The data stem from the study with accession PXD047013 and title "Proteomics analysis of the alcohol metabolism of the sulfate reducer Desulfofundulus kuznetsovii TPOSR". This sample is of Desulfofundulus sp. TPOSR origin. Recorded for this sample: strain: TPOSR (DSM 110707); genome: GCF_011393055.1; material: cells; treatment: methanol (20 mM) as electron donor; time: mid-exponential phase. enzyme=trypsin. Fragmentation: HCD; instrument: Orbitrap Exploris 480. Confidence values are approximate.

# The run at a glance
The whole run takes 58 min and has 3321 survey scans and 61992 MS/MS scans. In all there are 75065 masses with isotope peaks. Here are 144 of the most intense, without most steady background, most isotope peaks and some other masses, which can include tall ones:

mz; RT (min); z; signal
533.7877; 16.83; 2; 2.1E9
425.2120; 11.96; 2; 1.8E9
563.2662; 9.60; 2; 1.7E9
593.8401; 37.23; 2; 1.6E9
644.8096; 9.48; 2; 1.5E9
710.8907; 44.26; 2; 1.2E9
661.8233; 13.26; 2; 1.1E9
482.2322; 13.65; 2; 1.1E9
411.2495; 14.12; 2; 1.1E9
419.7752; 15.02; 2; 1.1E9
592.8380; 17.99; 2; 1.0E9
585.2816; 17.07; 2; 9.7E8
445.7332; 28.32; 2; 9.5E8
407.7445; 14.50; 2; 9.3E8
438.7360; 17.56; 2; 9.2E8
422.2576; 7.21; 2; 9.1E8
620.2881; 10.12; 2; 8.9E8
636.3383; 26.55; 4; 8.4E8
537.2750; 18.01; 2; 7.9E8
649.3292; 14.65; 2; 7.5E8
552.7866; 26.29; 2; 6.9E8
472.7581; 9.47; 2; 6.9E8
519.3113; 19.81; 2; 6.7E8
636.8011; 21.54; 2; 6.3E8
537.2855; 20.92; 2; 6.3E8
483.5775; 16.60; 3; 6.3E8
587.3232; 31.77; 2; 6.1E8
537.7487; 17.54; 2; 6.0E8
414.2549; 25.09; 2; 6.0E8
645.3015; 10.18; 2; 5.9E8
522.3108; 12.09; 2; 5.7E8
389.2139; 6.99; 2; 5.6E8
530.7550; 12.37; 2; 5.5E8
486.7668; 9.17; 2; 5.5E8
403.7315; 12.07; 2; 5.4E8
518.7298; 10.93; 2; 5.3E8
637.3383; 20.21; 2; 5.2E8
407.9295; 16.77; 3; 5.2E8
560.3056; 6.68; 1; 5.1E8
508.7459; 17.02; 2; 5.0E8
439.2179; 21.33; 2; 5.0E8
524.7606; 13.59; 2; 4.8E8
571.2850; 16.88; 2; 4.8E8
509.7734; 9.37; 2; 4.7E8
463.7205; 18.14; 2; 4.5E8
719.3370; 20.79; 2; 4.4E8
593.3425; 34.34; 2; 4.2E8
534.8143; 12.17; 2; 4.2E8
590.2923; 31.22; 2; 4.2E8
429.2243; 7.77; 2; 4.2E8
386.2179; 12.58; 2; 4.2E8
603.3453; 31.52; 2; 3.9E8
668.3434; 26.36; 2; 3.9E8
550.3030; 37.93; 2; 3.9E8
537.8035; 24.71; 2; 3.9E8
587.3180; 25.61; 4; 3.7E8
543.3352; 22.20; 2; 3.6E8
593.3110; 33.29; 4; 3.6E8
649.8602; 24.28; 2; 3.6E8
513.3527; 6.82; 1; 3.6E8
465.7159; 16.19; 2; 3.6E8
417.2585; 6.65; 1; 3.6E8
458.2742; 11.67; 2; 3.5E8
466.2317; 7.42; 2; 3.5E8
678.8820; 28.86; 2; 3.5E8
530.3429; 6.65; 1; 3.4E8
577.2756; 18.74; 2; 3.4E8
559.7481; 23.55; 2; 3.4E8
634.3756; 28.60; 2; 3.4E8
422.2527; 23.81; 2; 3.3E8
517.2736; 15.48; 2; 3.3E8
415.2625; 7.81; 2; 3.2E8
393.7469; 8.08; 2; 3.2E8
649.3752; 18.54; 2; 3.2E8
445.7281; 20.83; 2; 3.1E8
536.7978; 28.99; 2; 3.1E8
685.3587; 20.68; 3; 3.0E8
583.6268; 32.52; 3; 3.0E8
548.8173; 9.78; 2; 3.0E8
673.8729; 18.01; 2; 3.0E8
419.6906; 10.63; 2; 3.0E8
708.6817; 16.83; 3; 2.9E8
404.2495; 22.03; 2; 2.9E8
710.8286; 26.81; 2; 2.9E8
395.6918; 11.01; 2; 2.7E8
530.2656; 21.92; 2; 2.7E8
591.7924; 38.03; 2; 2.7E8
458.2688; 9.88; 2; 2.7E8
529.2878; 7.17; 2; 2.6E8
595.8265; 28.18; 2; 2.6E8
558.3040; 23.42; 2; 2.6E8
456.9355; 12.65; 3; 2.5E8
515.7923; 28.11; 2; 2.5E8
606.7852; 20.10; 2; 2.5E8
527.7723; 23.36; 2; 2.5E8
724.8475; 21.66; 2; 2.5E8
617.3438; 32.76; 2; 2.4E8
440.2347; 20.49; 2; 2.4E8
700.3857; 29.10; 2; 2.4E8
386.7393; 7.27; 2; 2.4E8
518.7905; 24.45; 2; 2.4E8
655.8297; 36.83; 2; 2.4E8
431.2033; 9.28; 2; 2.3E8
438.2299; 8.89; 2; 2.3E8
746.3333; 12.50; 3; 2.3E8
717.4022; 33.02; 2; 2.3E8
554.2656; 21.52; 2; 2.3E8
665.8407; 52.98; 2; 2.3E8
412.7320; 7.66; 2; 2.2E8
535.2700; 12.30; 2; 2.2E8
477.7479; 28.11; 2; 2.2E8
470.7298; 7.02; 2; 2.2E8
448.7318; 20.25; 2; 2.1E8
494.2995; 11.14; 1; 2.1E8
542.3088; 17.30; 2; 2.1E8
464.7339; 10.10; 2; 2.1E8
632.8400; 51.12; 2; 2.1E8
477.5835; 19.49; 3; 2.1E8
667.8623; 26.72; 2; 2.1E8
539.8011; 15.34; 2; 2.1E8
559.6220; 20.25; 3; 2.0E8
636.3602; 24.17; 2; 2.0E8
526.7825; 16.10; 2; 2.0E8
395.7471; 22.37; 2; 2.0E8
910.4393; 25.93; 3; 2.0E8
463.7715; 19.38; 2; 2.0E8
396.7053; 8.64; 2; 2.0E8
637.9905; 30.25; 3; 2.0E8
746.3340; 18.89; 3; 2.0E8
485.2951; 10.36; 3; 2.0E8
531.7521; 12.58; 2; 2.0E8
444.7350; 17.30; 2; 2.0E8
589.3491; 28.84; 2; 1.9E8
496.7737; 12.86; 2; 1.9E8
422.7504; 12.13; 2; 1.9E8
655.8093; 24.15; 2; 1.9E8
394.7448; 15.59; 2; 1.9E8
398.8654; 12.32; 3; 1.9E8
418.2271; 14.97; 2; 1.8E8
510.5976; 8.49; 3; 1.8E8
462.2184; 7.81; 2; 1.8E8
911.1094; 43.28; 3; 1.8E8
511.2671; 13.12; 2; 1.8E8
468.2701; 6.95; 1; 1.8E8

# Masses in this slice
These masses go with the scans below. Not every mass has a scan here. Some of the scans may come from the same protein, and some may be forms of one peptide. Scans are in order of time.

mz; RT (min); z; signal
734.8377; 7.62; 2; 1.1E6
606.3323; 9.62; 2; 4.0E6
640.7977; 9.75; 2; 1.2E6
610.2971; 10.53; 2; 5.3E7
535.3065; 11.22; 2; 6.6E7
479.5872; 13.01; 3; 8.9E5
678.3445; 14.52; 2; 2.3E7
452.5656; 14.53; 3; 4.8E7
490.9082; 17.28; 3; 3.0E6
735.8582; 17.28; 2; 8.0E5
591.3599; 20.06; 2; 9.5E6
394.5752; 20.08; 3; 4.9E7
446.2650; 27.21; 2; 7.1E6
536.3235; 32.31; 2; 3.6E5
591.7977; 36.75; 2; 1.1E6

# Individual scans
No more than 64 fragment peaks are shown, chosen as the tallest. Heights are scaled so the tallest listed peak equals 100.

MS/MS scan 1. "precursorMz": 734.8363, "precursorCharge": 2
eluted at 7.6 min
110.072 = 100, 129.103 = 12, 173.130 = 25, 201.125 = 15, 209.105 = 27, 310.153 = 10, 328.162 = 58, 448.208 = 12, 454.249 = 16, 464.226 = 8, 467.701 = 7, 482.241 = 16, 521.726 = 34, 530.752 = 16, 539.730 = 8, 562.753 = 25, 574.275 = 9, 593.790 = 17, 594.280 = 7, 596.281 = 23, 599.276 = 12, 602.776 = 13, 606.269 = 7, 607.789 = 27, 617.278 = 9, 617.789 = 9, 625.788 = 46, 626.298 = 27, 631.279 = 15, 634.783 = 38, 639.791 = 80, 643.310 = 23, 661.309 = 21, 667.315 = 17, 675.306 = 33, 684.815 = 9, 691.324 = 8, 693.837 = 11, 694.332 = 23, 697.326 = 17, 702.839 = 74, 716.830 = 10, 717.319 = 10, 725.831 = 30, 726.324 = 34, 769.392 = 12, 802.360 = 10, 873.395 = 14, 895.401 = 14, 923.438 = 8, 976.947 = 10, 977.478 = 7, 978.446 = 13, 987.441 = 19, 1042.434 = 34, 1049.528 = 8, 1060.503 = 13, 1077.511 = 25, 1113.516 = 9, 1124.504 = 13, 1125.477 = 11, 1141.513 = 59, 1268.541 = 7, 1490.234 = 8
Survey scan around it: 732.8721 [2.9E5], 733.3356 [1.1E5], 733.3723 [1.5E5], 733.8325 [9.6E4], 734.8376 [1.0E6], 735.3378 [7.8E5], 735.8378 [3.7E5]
Putative peptide: SLGSHNANNM(+15.99)VHAT (very high, 99%)
Assignments: 328.162: y3+; 574.275: y5+; 802.360: y7+; 873.395: y8+; 987.441: y9+; 1124.504: y10+; 562.753: y10++; 606.269: y11++; 1268.541: y12+; 634.783: y12++; 691.324: y13++; 201.125: b2+; 482.241: b5+; 596.281: b6+; 667.315: b7+; 895.401: b9+; 448.208: b9++; 1042.434: b10+; 521.726: b10++; 1141.513: b11+; 639.791: b12++; 675.306: b13++; 310.153: y3-H2O+; 923.438: y9-CH4SO+; 1060.503: y10-CH4SO+; 530.752: y10-CH4SO++; 464.226: b5-H2O+; 978.446: b10-CH4SO+; 1077.511: b11-CH4SO+; 631.279: b12-NH3++; 173.130: a2+; 1113.516: a11+; 702.839: prec-CH4SO++; 725.831: prec-H2O++; 726.324: prec-NH3++; 209.105: internal HA; 110.072: H immonium

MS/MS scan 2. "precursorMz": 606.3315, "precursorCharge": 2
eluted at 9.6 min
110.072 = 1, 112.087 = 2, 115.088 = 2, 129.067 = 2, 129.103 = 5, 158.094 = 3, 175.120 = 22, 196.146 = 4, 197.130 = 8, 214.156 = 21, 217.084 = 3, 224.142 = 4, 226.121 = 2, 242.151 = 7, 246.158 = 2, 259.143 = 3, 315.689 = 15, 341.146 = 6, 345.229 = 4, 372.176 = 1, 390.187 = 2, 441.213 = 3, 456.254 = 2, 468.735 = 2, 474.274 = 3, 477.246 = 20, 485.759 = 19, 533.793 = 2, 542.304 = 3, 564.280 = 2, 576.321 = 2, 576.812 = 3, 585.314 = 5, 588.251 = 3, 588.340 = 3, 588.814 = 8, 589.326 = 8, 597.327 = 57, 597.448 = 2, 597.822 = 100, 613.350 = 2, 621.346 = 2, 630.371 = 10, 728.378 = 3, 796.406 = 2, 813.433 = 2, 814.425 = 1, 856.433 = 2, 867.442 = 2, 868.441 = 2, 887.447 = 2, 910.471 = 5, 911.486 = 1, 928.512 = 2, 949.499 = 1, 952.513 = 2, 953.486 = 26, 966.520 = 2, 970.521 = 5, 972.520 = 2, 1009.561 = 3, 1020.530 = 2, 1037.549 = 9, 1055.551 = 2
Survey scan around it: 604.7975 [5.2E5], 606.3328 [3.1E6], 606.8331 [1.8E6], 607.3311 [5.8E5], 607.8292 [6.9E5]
Putative peptide: QLPQDREVAR (very high, 99%)
Assignments: 175.120: y1+; 246.158: y2+; 345.229: y3+; 474.274: y4+; 630.371: y5+; 315.689: y5++; 970.521: y8+; 485.759: y8++; 542.304: y9++; 242.151: b2+; 867.442: b7+; 966.520: b8+; 1037.549: b9+; 158.094: y1-NH3+; 456.254: y4-H2O+; 613.350: y5-NH3+; 728.378: y6-NH3+; 856.433: y7-NH3+; 952.513: y8-H2O+; 953.486: y8-NH3+; 477.246: y8-NH3++; 533.793: y9-NH3++; 224.142: b2-H2O+; 564.280: b5-H2O+; 949.499: b8-NH3+; 1020.530: b9-NH3+; 214.156: a2+; 597.327: prec-H2O++; 597.822: prec-NH3++; 226.121: internal PQ; 341.146: internal PQD; 112.087: R-NH3 immonium; 868.441: b7+ 13C

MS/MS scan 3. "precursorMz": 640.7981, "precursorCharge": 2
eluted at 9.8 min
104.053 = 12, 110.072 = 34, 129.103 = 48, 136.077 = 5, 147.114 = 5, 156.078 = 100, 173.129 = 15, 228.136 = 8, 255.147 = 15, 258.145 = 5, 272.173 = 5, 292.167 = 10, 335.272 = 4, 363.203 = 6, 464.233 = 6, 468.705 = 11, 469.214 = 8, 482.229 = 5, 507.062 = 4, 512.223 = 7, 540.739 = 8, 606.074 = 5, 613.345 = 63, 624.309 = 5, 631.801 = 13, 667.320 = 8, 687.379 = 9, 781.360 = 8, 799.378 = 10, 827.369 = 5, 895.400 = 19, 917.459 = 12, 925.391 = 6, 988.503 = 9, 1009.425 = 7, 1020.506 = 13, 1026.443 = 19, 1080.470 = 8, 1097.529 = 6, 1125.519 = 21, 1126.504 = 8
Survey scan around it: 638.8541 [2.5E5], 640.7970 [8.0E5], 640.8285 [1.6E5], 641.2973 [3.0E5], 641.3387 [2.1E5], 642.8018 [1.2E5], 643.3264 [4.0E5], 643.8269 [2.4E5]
Compared with scan 1, the neutral mass is about 188.08 Da lighter. Recurring here: that scan's b5+, b7+ and b9+. Moved by the same mass, divided by the ion's charge: that scan's y10++ to 468.705 (y8++ here), y11++ to 512.223 (y9++ here), y12+ to 1080.470 (y10+ here), y12++ to 540.739 (y10++ here).
Putative peptide: SLGSHNANNMVH (very high, 99%)
Assignments: 156.078: y1+; 255.147: y2+; 468.705: y8++; 512.223: y9++; 1080.470: y10+; 540.739: y10++; 258.145: b3+; 482.229: b5+; 667.320: b7+; 781.360: b8+; 895.400: b9+; 1026.443: b10+; 1125.519: b11+; 464.233: b5-H2O+; 1009.425: b10-NH3+; 173.129: a2+; 631.801: prec-H2O++; 104.053: M immonium; 110.072: H immonium

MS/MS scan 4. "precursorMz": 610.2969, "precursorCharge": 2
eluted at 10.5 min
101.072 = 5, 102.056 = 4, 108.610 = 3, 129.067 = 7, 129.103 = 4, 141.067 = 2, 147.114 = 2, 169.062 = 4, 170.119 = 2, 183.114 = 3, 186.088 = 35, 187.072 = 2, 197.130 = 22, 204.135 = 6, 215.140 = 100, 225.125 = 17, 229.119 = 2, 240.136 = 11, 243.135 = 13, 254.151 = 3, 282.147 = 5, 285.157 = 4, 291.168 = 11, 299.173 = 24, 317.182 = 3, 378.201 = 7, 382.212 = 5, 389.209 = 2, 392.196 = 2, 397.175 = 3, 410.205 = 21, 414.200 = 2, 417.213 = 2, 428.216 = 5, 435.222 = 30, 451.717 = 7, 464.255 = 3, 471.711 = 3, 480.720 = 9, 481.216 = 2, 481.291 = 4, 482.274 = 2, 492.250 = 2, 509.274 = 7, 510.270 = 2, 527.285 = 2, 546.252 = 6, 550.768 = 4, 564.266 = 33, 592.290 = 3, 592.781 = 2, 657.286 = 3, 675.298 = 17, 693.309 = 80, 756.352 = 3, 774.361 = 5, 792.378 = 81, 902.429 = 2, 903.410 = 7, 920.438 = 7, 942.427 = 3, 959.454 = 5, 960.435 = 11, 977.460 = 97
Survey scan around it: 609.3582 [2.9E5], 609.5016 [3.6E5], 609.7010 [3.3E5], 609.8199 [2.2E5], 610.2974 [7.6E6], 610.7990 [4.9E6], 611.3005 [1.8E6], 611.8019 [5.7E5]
Putative peptide: EIGQVEEGSSGK (very high, 99%)
Assignments: 147.114: y1+; 204.135: y2+; 291.168: y3+; 378.201: y4+; 435.222: y5+; 564.266: y6+; 693.309: y7+; 792.378: y8+; 920.438: y9+; 977.460: y10+; 243.135: b2+; 428.216: b4+; 527.285: b5+; 129.103: y1-H2O+; 417.213: y5-H2O+; 546.252: y6-H2O+; 675.298: y7-H2O+; 774.361: y8-H2O+; 902.429: y9-H2O+; 903.410: y9-NH3+; 451.717: y9-H2O++; 959.454: y10-H2O+; 960.435: y10-NH3+; 480.720: y10-NH3++; 225.125: b2-H2O+; 282.147: b3-H2O+; 410.205: b4-H2O+; 509.274: b5-H2O+; 102.056: a1+; 215.140: a2+; 169.062: internal EG-H2O; 186.088: internal GQ; 187.072: internal EG; 229.119: internal VE; 285.157: internal GQV; 299.173: internal IGQ; 414.200: internal GQVE; 101.072: Q immonium

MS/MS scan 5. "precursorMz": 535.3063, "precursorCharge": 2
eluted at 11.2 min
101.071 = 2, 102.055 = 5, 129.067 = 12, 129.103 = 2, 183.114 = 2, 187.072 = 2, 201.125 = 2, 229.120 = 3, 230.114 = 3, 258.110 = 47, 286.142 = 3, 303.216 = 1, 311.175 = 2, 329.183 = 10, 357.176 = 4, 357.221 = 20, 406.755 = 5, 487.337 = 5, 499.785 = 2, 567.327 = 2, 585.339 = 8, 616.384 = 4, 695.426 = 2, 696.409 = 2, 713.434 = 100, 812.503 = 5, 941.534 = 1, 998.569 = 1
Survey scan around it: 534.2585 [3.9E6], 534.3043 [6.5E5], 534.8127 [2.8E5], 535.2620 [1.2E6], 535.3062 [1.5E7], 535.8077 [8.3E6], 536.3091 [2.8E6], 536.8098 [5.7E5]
Putative peptide: AGEVPEAIRK (very high, 99%)
Assignments: 303.216: y2+; 487.337: y4+; 616.384: y5+; 713.434: y6+; 357.221: y6++; 812.503: y7+; 406.755: y7++; 998.569: y9+; 499.785: y9++; 129.067: b2+; 258.110: b3+; 357.176: b4+; 129.103: y1-H2O+; 695.426: y6-H2O+; 696.409: y6-NH3+; 101.071: a2+; 230.114: a3+; 329.183: a4+; 187.072: internal GE; 201.125: internal EV-CO; 229.120: internal EV; 286.142: internal GEV; 567.327: internal PEAIR; 102.055: E immonium

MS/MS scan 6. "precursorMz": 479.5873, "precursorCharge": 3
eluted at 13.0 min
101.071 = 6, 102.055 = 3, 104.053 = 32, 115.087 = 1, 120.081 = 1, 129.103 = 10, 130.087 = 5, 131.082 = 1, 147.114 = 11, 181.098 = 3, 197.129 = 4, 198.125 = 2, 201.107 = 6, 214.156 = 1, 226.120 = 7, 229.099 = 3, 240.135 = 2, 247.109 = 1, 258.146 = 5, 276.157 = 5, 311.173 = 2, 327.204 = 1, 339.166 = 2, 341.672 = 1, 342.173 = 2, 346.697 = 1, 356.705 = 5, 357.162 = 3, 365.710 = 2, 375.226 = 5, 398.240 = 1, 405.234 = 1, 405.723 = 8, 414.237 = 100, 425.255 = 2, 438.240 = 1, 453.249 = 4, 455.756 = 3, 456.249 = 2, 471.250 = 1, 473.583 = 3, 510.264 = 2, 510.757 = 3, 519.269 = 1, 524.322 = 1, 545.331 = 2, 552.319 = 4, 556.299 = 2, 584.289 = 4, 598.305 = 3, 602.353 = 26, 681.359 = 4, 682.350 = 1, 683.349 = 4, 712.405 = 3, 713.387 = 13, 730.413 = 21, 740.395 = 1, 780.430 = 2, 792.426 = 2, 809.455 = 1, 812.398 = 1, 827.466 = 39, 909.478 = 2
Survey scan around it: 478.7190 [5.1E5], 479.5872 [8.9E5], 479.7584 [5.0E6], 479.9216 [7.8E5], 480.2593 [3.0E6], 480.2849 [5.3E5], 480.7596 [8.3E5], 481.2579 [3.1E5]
Putative peptide: QLSAQETEKFQK (high, 90%)
Assignments: 147.114: y1+; 780.430: y6+; 909.478: y7+; 519.269: y8++; 598.305: y10++; 129.103: y1-H2O+; 130.087: y1-NH3+; 258.146: y2-NH3+; 510.757: y8-NH3++; 311.173: b3-H2O+; 101.071: a1+; 214.156: a2+; 473.583: prec-H2O+++; 102.055: E immonium; 120.081: F immonium
Probably co-isolated: MPQGGIVEK, charge 2, m/z 479.76; its peaks: 276.157: y2+; 357.162: b3+; 375.226: y3+; 545.331: y5+; 584.289: b6+; 602.353: y6+; 730.413: y7+; 812.398: b8+; 827.466: y8+

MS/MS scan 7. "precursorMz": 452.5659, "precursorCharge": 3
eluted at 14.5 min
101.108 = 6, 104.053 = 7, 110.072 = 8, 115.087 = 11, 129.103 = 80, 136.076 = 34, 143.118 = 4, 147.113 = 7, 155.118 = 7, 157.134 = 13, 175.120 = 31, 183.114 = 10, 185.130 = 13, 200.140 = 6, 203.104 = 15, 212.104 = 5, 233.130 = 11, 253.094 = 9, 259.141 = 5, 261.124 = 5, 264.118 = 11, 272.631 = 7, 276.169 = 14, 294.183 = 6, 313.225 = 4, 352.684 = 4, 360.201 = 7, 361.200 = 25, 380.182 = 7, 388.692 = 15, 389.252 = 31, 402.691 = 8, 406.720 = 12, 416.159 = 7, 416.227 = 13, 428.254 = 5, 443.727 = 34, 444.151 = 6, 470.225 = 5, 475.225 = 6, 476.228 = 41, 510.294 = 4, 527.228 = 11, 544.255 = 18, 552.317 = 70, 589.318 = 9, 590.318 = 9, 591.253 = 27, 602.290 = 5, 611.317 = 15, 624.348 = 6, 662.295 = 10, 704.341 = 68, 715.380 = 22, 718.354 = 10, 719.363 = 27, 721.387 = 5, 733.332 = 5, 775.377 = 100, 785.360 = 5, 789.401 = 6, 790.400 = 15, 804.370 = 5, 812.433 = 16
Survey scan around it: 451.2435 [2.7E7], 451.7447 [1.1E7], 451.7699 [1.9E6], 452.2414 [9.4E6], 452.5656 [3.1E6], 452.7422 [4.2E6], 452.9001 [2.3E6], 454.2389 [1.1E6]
Putative peptide: KYHDPYYLTR (very high, 99%)
Assignments: 175.120: y1+; 276.169: y2+; 389.252: y3+; 552.317: y4+; 715.380: y5+; 812.433: y6+; 406.720: y6++; 544.255: b4+; 272.631: b4++; 804.370: b6+; 402.691: b6++; 259.141: y2-NH3+; 527.228: b4-NH3+; 264.118: b4-NH3++; 101.108: a1+; 416.159: internal YHD; 110.072: H immonium; 136.076: Y immonium

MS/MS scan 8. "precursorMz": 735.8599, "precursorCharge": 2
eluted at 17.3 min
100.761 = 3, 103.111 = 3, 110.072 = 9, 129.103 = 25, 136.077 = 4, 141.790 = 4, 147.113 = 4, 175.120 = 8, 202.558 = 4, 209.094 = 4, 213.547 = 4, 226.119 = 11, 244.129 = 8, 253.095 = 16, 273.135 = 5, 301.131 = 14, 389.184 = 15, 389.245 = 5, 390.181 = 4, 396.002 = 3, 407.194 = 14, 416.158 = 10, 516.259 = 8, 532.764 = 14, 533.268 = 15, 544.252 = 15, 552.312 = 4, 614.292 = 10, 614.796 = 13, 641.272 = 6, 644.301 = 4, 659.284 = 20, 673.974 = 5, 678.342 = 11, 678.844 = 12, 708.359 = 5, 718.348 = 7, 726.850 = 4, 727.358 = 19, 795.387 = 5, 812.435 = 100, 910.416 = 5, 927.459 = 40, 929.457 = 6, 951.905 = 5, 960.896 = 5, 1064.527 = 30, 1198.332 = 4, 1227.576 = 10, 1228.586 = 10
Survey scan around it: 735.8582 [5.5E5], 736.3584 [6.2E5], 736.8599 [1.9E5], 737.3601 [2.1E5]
Compared with scan 7, the neutral mass is about 115.03 Da heavier. The peaks in common include scan 7's y1+, y3+, y4+ and y6+. Moved by the same mass: that scan's b4+ to 659.284 (b5+ here).
Putative peptide: DKYHDPYYLTR (very high, 99%)
Assignments: 175.120: y1+; 389.245: y3+; 552.312: y4+; 812.435: y6+; 927.459: y7+; 1064.527: y8+; 532.764: y8++; 1227.576: y9+; 614.292: y9++; 678.342: y10++; 244.129: b2+; 407.194: b3+; 544.252: b4+; 659.284: b5+; 910.416: y7-NH3+; 226.119: b2-H2O+; 389.184: b3-H2O+; 641.272: b5-H2O+; 516.259: a4+; 726.850: prec-H2O++; 253.095: internal HD; 273.135: internal YH-CO; 301.131: internal YH; 416.158: internal YHD; 110.072: H immonium; 136.077: Y immonium; 533.268: y8++ 13C; 614.796: y9++ 13C; 678.844: y10++ 13C; 1228.586: y9+ 13C

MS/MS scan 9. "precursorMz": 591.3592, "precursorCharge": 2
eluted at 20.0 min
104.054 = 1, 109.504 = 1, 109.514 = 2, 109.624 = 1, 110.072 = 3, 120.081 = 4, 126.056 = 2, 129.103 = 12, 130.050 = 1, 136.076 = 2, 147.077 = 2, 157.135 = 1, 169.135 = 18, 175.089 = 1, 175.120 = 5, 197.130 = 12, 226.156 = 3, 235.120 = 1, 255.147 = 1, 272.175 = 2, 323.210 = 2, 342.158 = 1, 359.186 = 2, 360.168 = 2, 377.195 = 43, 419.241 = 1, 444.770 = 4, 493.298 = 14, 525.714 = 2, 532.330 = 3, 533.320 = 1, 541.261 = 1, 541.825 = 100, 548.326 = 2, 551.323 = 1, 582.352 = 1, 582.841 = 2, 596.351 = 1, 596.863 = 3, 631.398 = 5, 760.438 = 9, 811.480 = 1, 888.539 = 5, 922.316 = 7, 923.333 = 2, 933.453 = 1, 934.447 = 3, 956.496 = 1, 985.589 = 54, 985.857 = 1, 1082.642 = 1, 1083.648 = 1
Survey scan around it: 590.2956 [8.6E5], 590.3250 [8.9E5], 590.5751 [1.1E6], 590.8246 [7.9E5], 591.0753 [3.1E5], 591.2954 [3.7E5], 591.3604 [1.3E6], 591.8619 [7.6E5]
Putative peptide: VPPKEVLFPR (very high, 99%)
Assignments: 175.120: y1+; 272.175: y2+; 419.241: y3+; 532.330: y4+; 631.398: y5+; 760.438: y6+; 888.539: y7+; 444.770: y7++; 985.589: y8+; 493.298: y8++; 1082.642: y9+; 541.825: y9++; 197.130: b2+; 551.323: b5+; 255.147: y2-NH3+; 533.320: b5-H2O+; 169.135: a2+; 582.352: prec-H2O++; 582.841: prec-NH3++; 226.156: internal PK; 323.210: internal PPK; 120.081: F immonium; 1083.648: y9+ 13C

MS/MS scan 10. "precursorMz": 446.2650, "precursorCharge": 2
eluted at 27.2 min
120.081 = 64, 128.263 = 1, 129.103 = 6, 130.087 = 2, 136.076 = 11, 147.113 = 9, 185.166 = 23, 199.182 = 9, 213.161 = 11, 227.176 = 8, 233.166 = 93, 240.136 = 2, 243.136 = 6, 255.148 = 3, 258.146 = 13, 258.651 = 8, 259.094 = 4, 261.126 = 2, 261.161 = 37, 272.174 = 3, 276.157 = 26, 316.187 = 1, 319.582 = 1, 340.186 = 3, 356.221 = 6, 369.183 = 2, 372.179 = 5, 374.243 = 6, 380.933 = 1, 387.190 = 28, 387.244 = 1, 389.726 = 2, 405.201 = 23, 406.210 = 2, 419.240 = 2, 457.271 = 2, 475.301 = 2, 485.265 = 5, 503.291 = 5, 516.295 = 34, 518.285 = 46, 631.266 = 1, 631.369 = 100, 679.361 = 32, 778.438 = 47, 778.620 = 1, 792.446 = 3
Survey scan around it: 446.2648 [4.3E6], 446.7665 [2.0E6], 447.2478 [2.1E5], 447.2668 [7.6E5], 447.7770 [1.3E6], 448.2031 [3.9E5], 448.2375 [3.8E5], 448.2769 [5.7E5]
Putative peptide: IFLLEEK (very high, 99%)
Assignments: 147.113: y1+; 276.157: y2+; 405.201: y3+; 518.285: y4+; 631.369: y5+; 316.187: y5++; 778.438: y6+; 389.726: y6++; 261.161: b2+; 374.243: b3+; 129.103: y1-H2O+; 130.087: y1-NH3+; 258.146: y2-H2O+; 387.190: y3-H2O+; 233.166: a2+; 199.182: internal LL-CO; 227.176: internal LL; 243.136: internal LE; 259.094: internal EE; 356.221: internal LLE; 372.179: internal LEE; 485.265: internal LLEE; 503.291: internal FLLE; 120.081: F immonium

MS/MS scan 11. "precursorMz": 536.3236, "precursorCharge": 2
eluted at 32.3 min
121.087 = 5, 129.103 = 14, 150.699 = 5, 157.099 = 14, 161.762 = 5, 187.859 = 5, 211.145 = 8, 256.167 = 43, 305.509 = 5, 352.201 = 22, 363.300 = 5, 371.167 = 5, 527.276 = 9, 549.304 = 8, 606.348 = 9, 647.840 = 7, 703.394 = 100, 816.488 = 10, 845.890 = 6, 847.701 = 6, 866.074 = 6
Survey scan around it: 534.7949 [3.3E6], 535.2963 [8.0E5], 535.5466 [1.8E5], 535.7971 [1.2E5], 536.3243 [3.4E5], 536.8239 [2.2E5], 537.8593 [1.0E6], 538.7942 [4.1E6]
Putative peptide: GVVLPGVGAFR (very high, 99%)
Assignments: 606.348: y6+; 703.394: y7+; 352.201: y7++; 816.488: y8+; 157.099: b2+; 256.167: b3+; 129.103: a2+; 211.145: internal LP

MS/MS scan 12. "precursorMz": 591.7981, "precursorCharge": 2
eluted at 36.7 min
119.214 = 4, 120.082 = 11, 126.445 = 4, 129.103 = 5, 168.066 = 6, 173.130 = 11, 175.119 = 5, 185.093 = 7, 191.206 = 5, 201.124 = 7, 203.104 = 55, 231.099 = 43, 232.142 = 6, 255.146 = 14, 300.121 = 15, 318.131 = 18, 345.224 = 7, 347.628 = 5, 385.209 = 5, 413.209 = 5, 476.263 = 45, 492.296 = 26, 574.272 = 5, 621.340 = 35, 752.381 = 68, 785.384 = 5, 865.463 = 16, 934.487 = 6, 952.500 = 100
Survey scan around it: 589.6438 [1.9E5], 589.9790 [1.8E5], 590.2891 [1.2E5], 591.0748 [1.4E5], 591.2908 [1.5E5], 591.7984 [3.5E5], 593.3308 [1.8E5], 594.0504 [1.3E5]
Putative peptide: TESLMEFIGR (very high, 99%)
Assignments: 175.119: y1+; 232.142: y2+; 345.224: y3+; 492.296: y4+; 621.340: y5+; 752.381: y6+; 865.463: y7+; 952.500: y8+; 231.099: b2+; 318.131: b3+; 934.487: y8-H2O+; 300.121: b3-H2O+; 413.209: b4-H2O+; 203.104: a2+; 173.130: internal SL-CO; 201.124: internal SL; 120.082: F immonium

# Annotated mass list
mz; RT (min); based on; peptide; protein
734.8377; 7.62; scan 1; SLGSHNANNM(+15.99)VHAT; rpsE
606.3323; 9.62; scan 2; QLPQDREVAR; MinD superfamily P-loop ATPase, contains an inserted ferredoxin domain (A0A1M6I8J6)
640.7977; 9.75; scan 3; SLGSHNANNMVH; rpsE
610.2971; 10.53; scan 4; EIGQVEEGSSGK; MinD superfamily P-loop ATPase, contains an inserted ferredoxin domain (A0A1M6I8J6)
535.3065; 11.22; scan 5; AGEVPEAIRK; rpsE
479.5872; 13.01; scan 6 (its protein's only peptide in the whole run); QLSAQETEKFQK; Carbonic anhydrase or acetyltransferase, isoleucine patch superfamily (A0A1M6B1N8) (rests on one peptide)
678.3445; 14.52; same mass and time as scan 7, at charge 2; KYHDPYYLTR; 4Fe-4S dicluster domain-containing protein (A0A1M6DMA9)
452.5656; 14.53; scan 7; KYHDPYYLTR; 4Fe-4S dicluster domain-containing protein (A0A1M6DMA9)
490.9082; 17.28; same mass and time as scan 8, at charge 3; DKYHDPYYLTR; 4Fe-4S dicluster domain-containing protein (A0A1M6DMA9)
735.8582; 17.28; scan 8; DKYHDPYYLTR; 4Fe-4S dicluster domain-containing protein (A0A1M6DMA9)
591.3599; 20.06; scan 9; VPPKEVLFPR; 4Fe-4S dicluster domain-containing protein (A0A1M6DMA9)
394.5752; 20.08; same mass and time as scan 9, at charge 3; VPPKEVLFPR; 4Fe-4S dicluster domain-containing protein (A0A1M6DMA9)
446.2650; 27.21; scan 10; IFLLEEK; UPF0235 protein SAMN02745219_00670 (A0A1M6CG85)
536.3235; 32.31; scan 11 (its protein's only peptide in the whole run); GVVLPGVGAFR; hisH (rests on one peptide)
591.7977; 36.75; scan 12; TESLMEFIGR; Transcriptional regulator containing PAS, AAA-type ATPase, and DNA-binding Fis domains (A0A1M6AD35)

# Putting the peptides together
- Scans 1, 3 and 5: 3 peptides of Small ribosomal subunit protein uS5 (rpsE, A0A1M6G9G6, Desulfofundulus thermosubterraneus). These scans cover residues 53-62 and 127-140 of its 166 residues.
- Scans 2 and 4: 2 peptides of MinD superfamily P-loop ATPase, contains an inserted ferredoxin domain (SAMN02745219_02245, A0A1M6I8J6, Desulfofundulus thermosubterraneus). These scans cover residues 119-130 and 240-249 of its 285 residues.
- Scans 7, 8 and 9: 3 peptides of 4Fe-4S dicluster domain-containing protein (SAMN02745219_00970, A0A1M6DMA9, Desulfofundulus thermosubterraneus). These scans cover residues 52-61 and 109-119 of its 341 residues.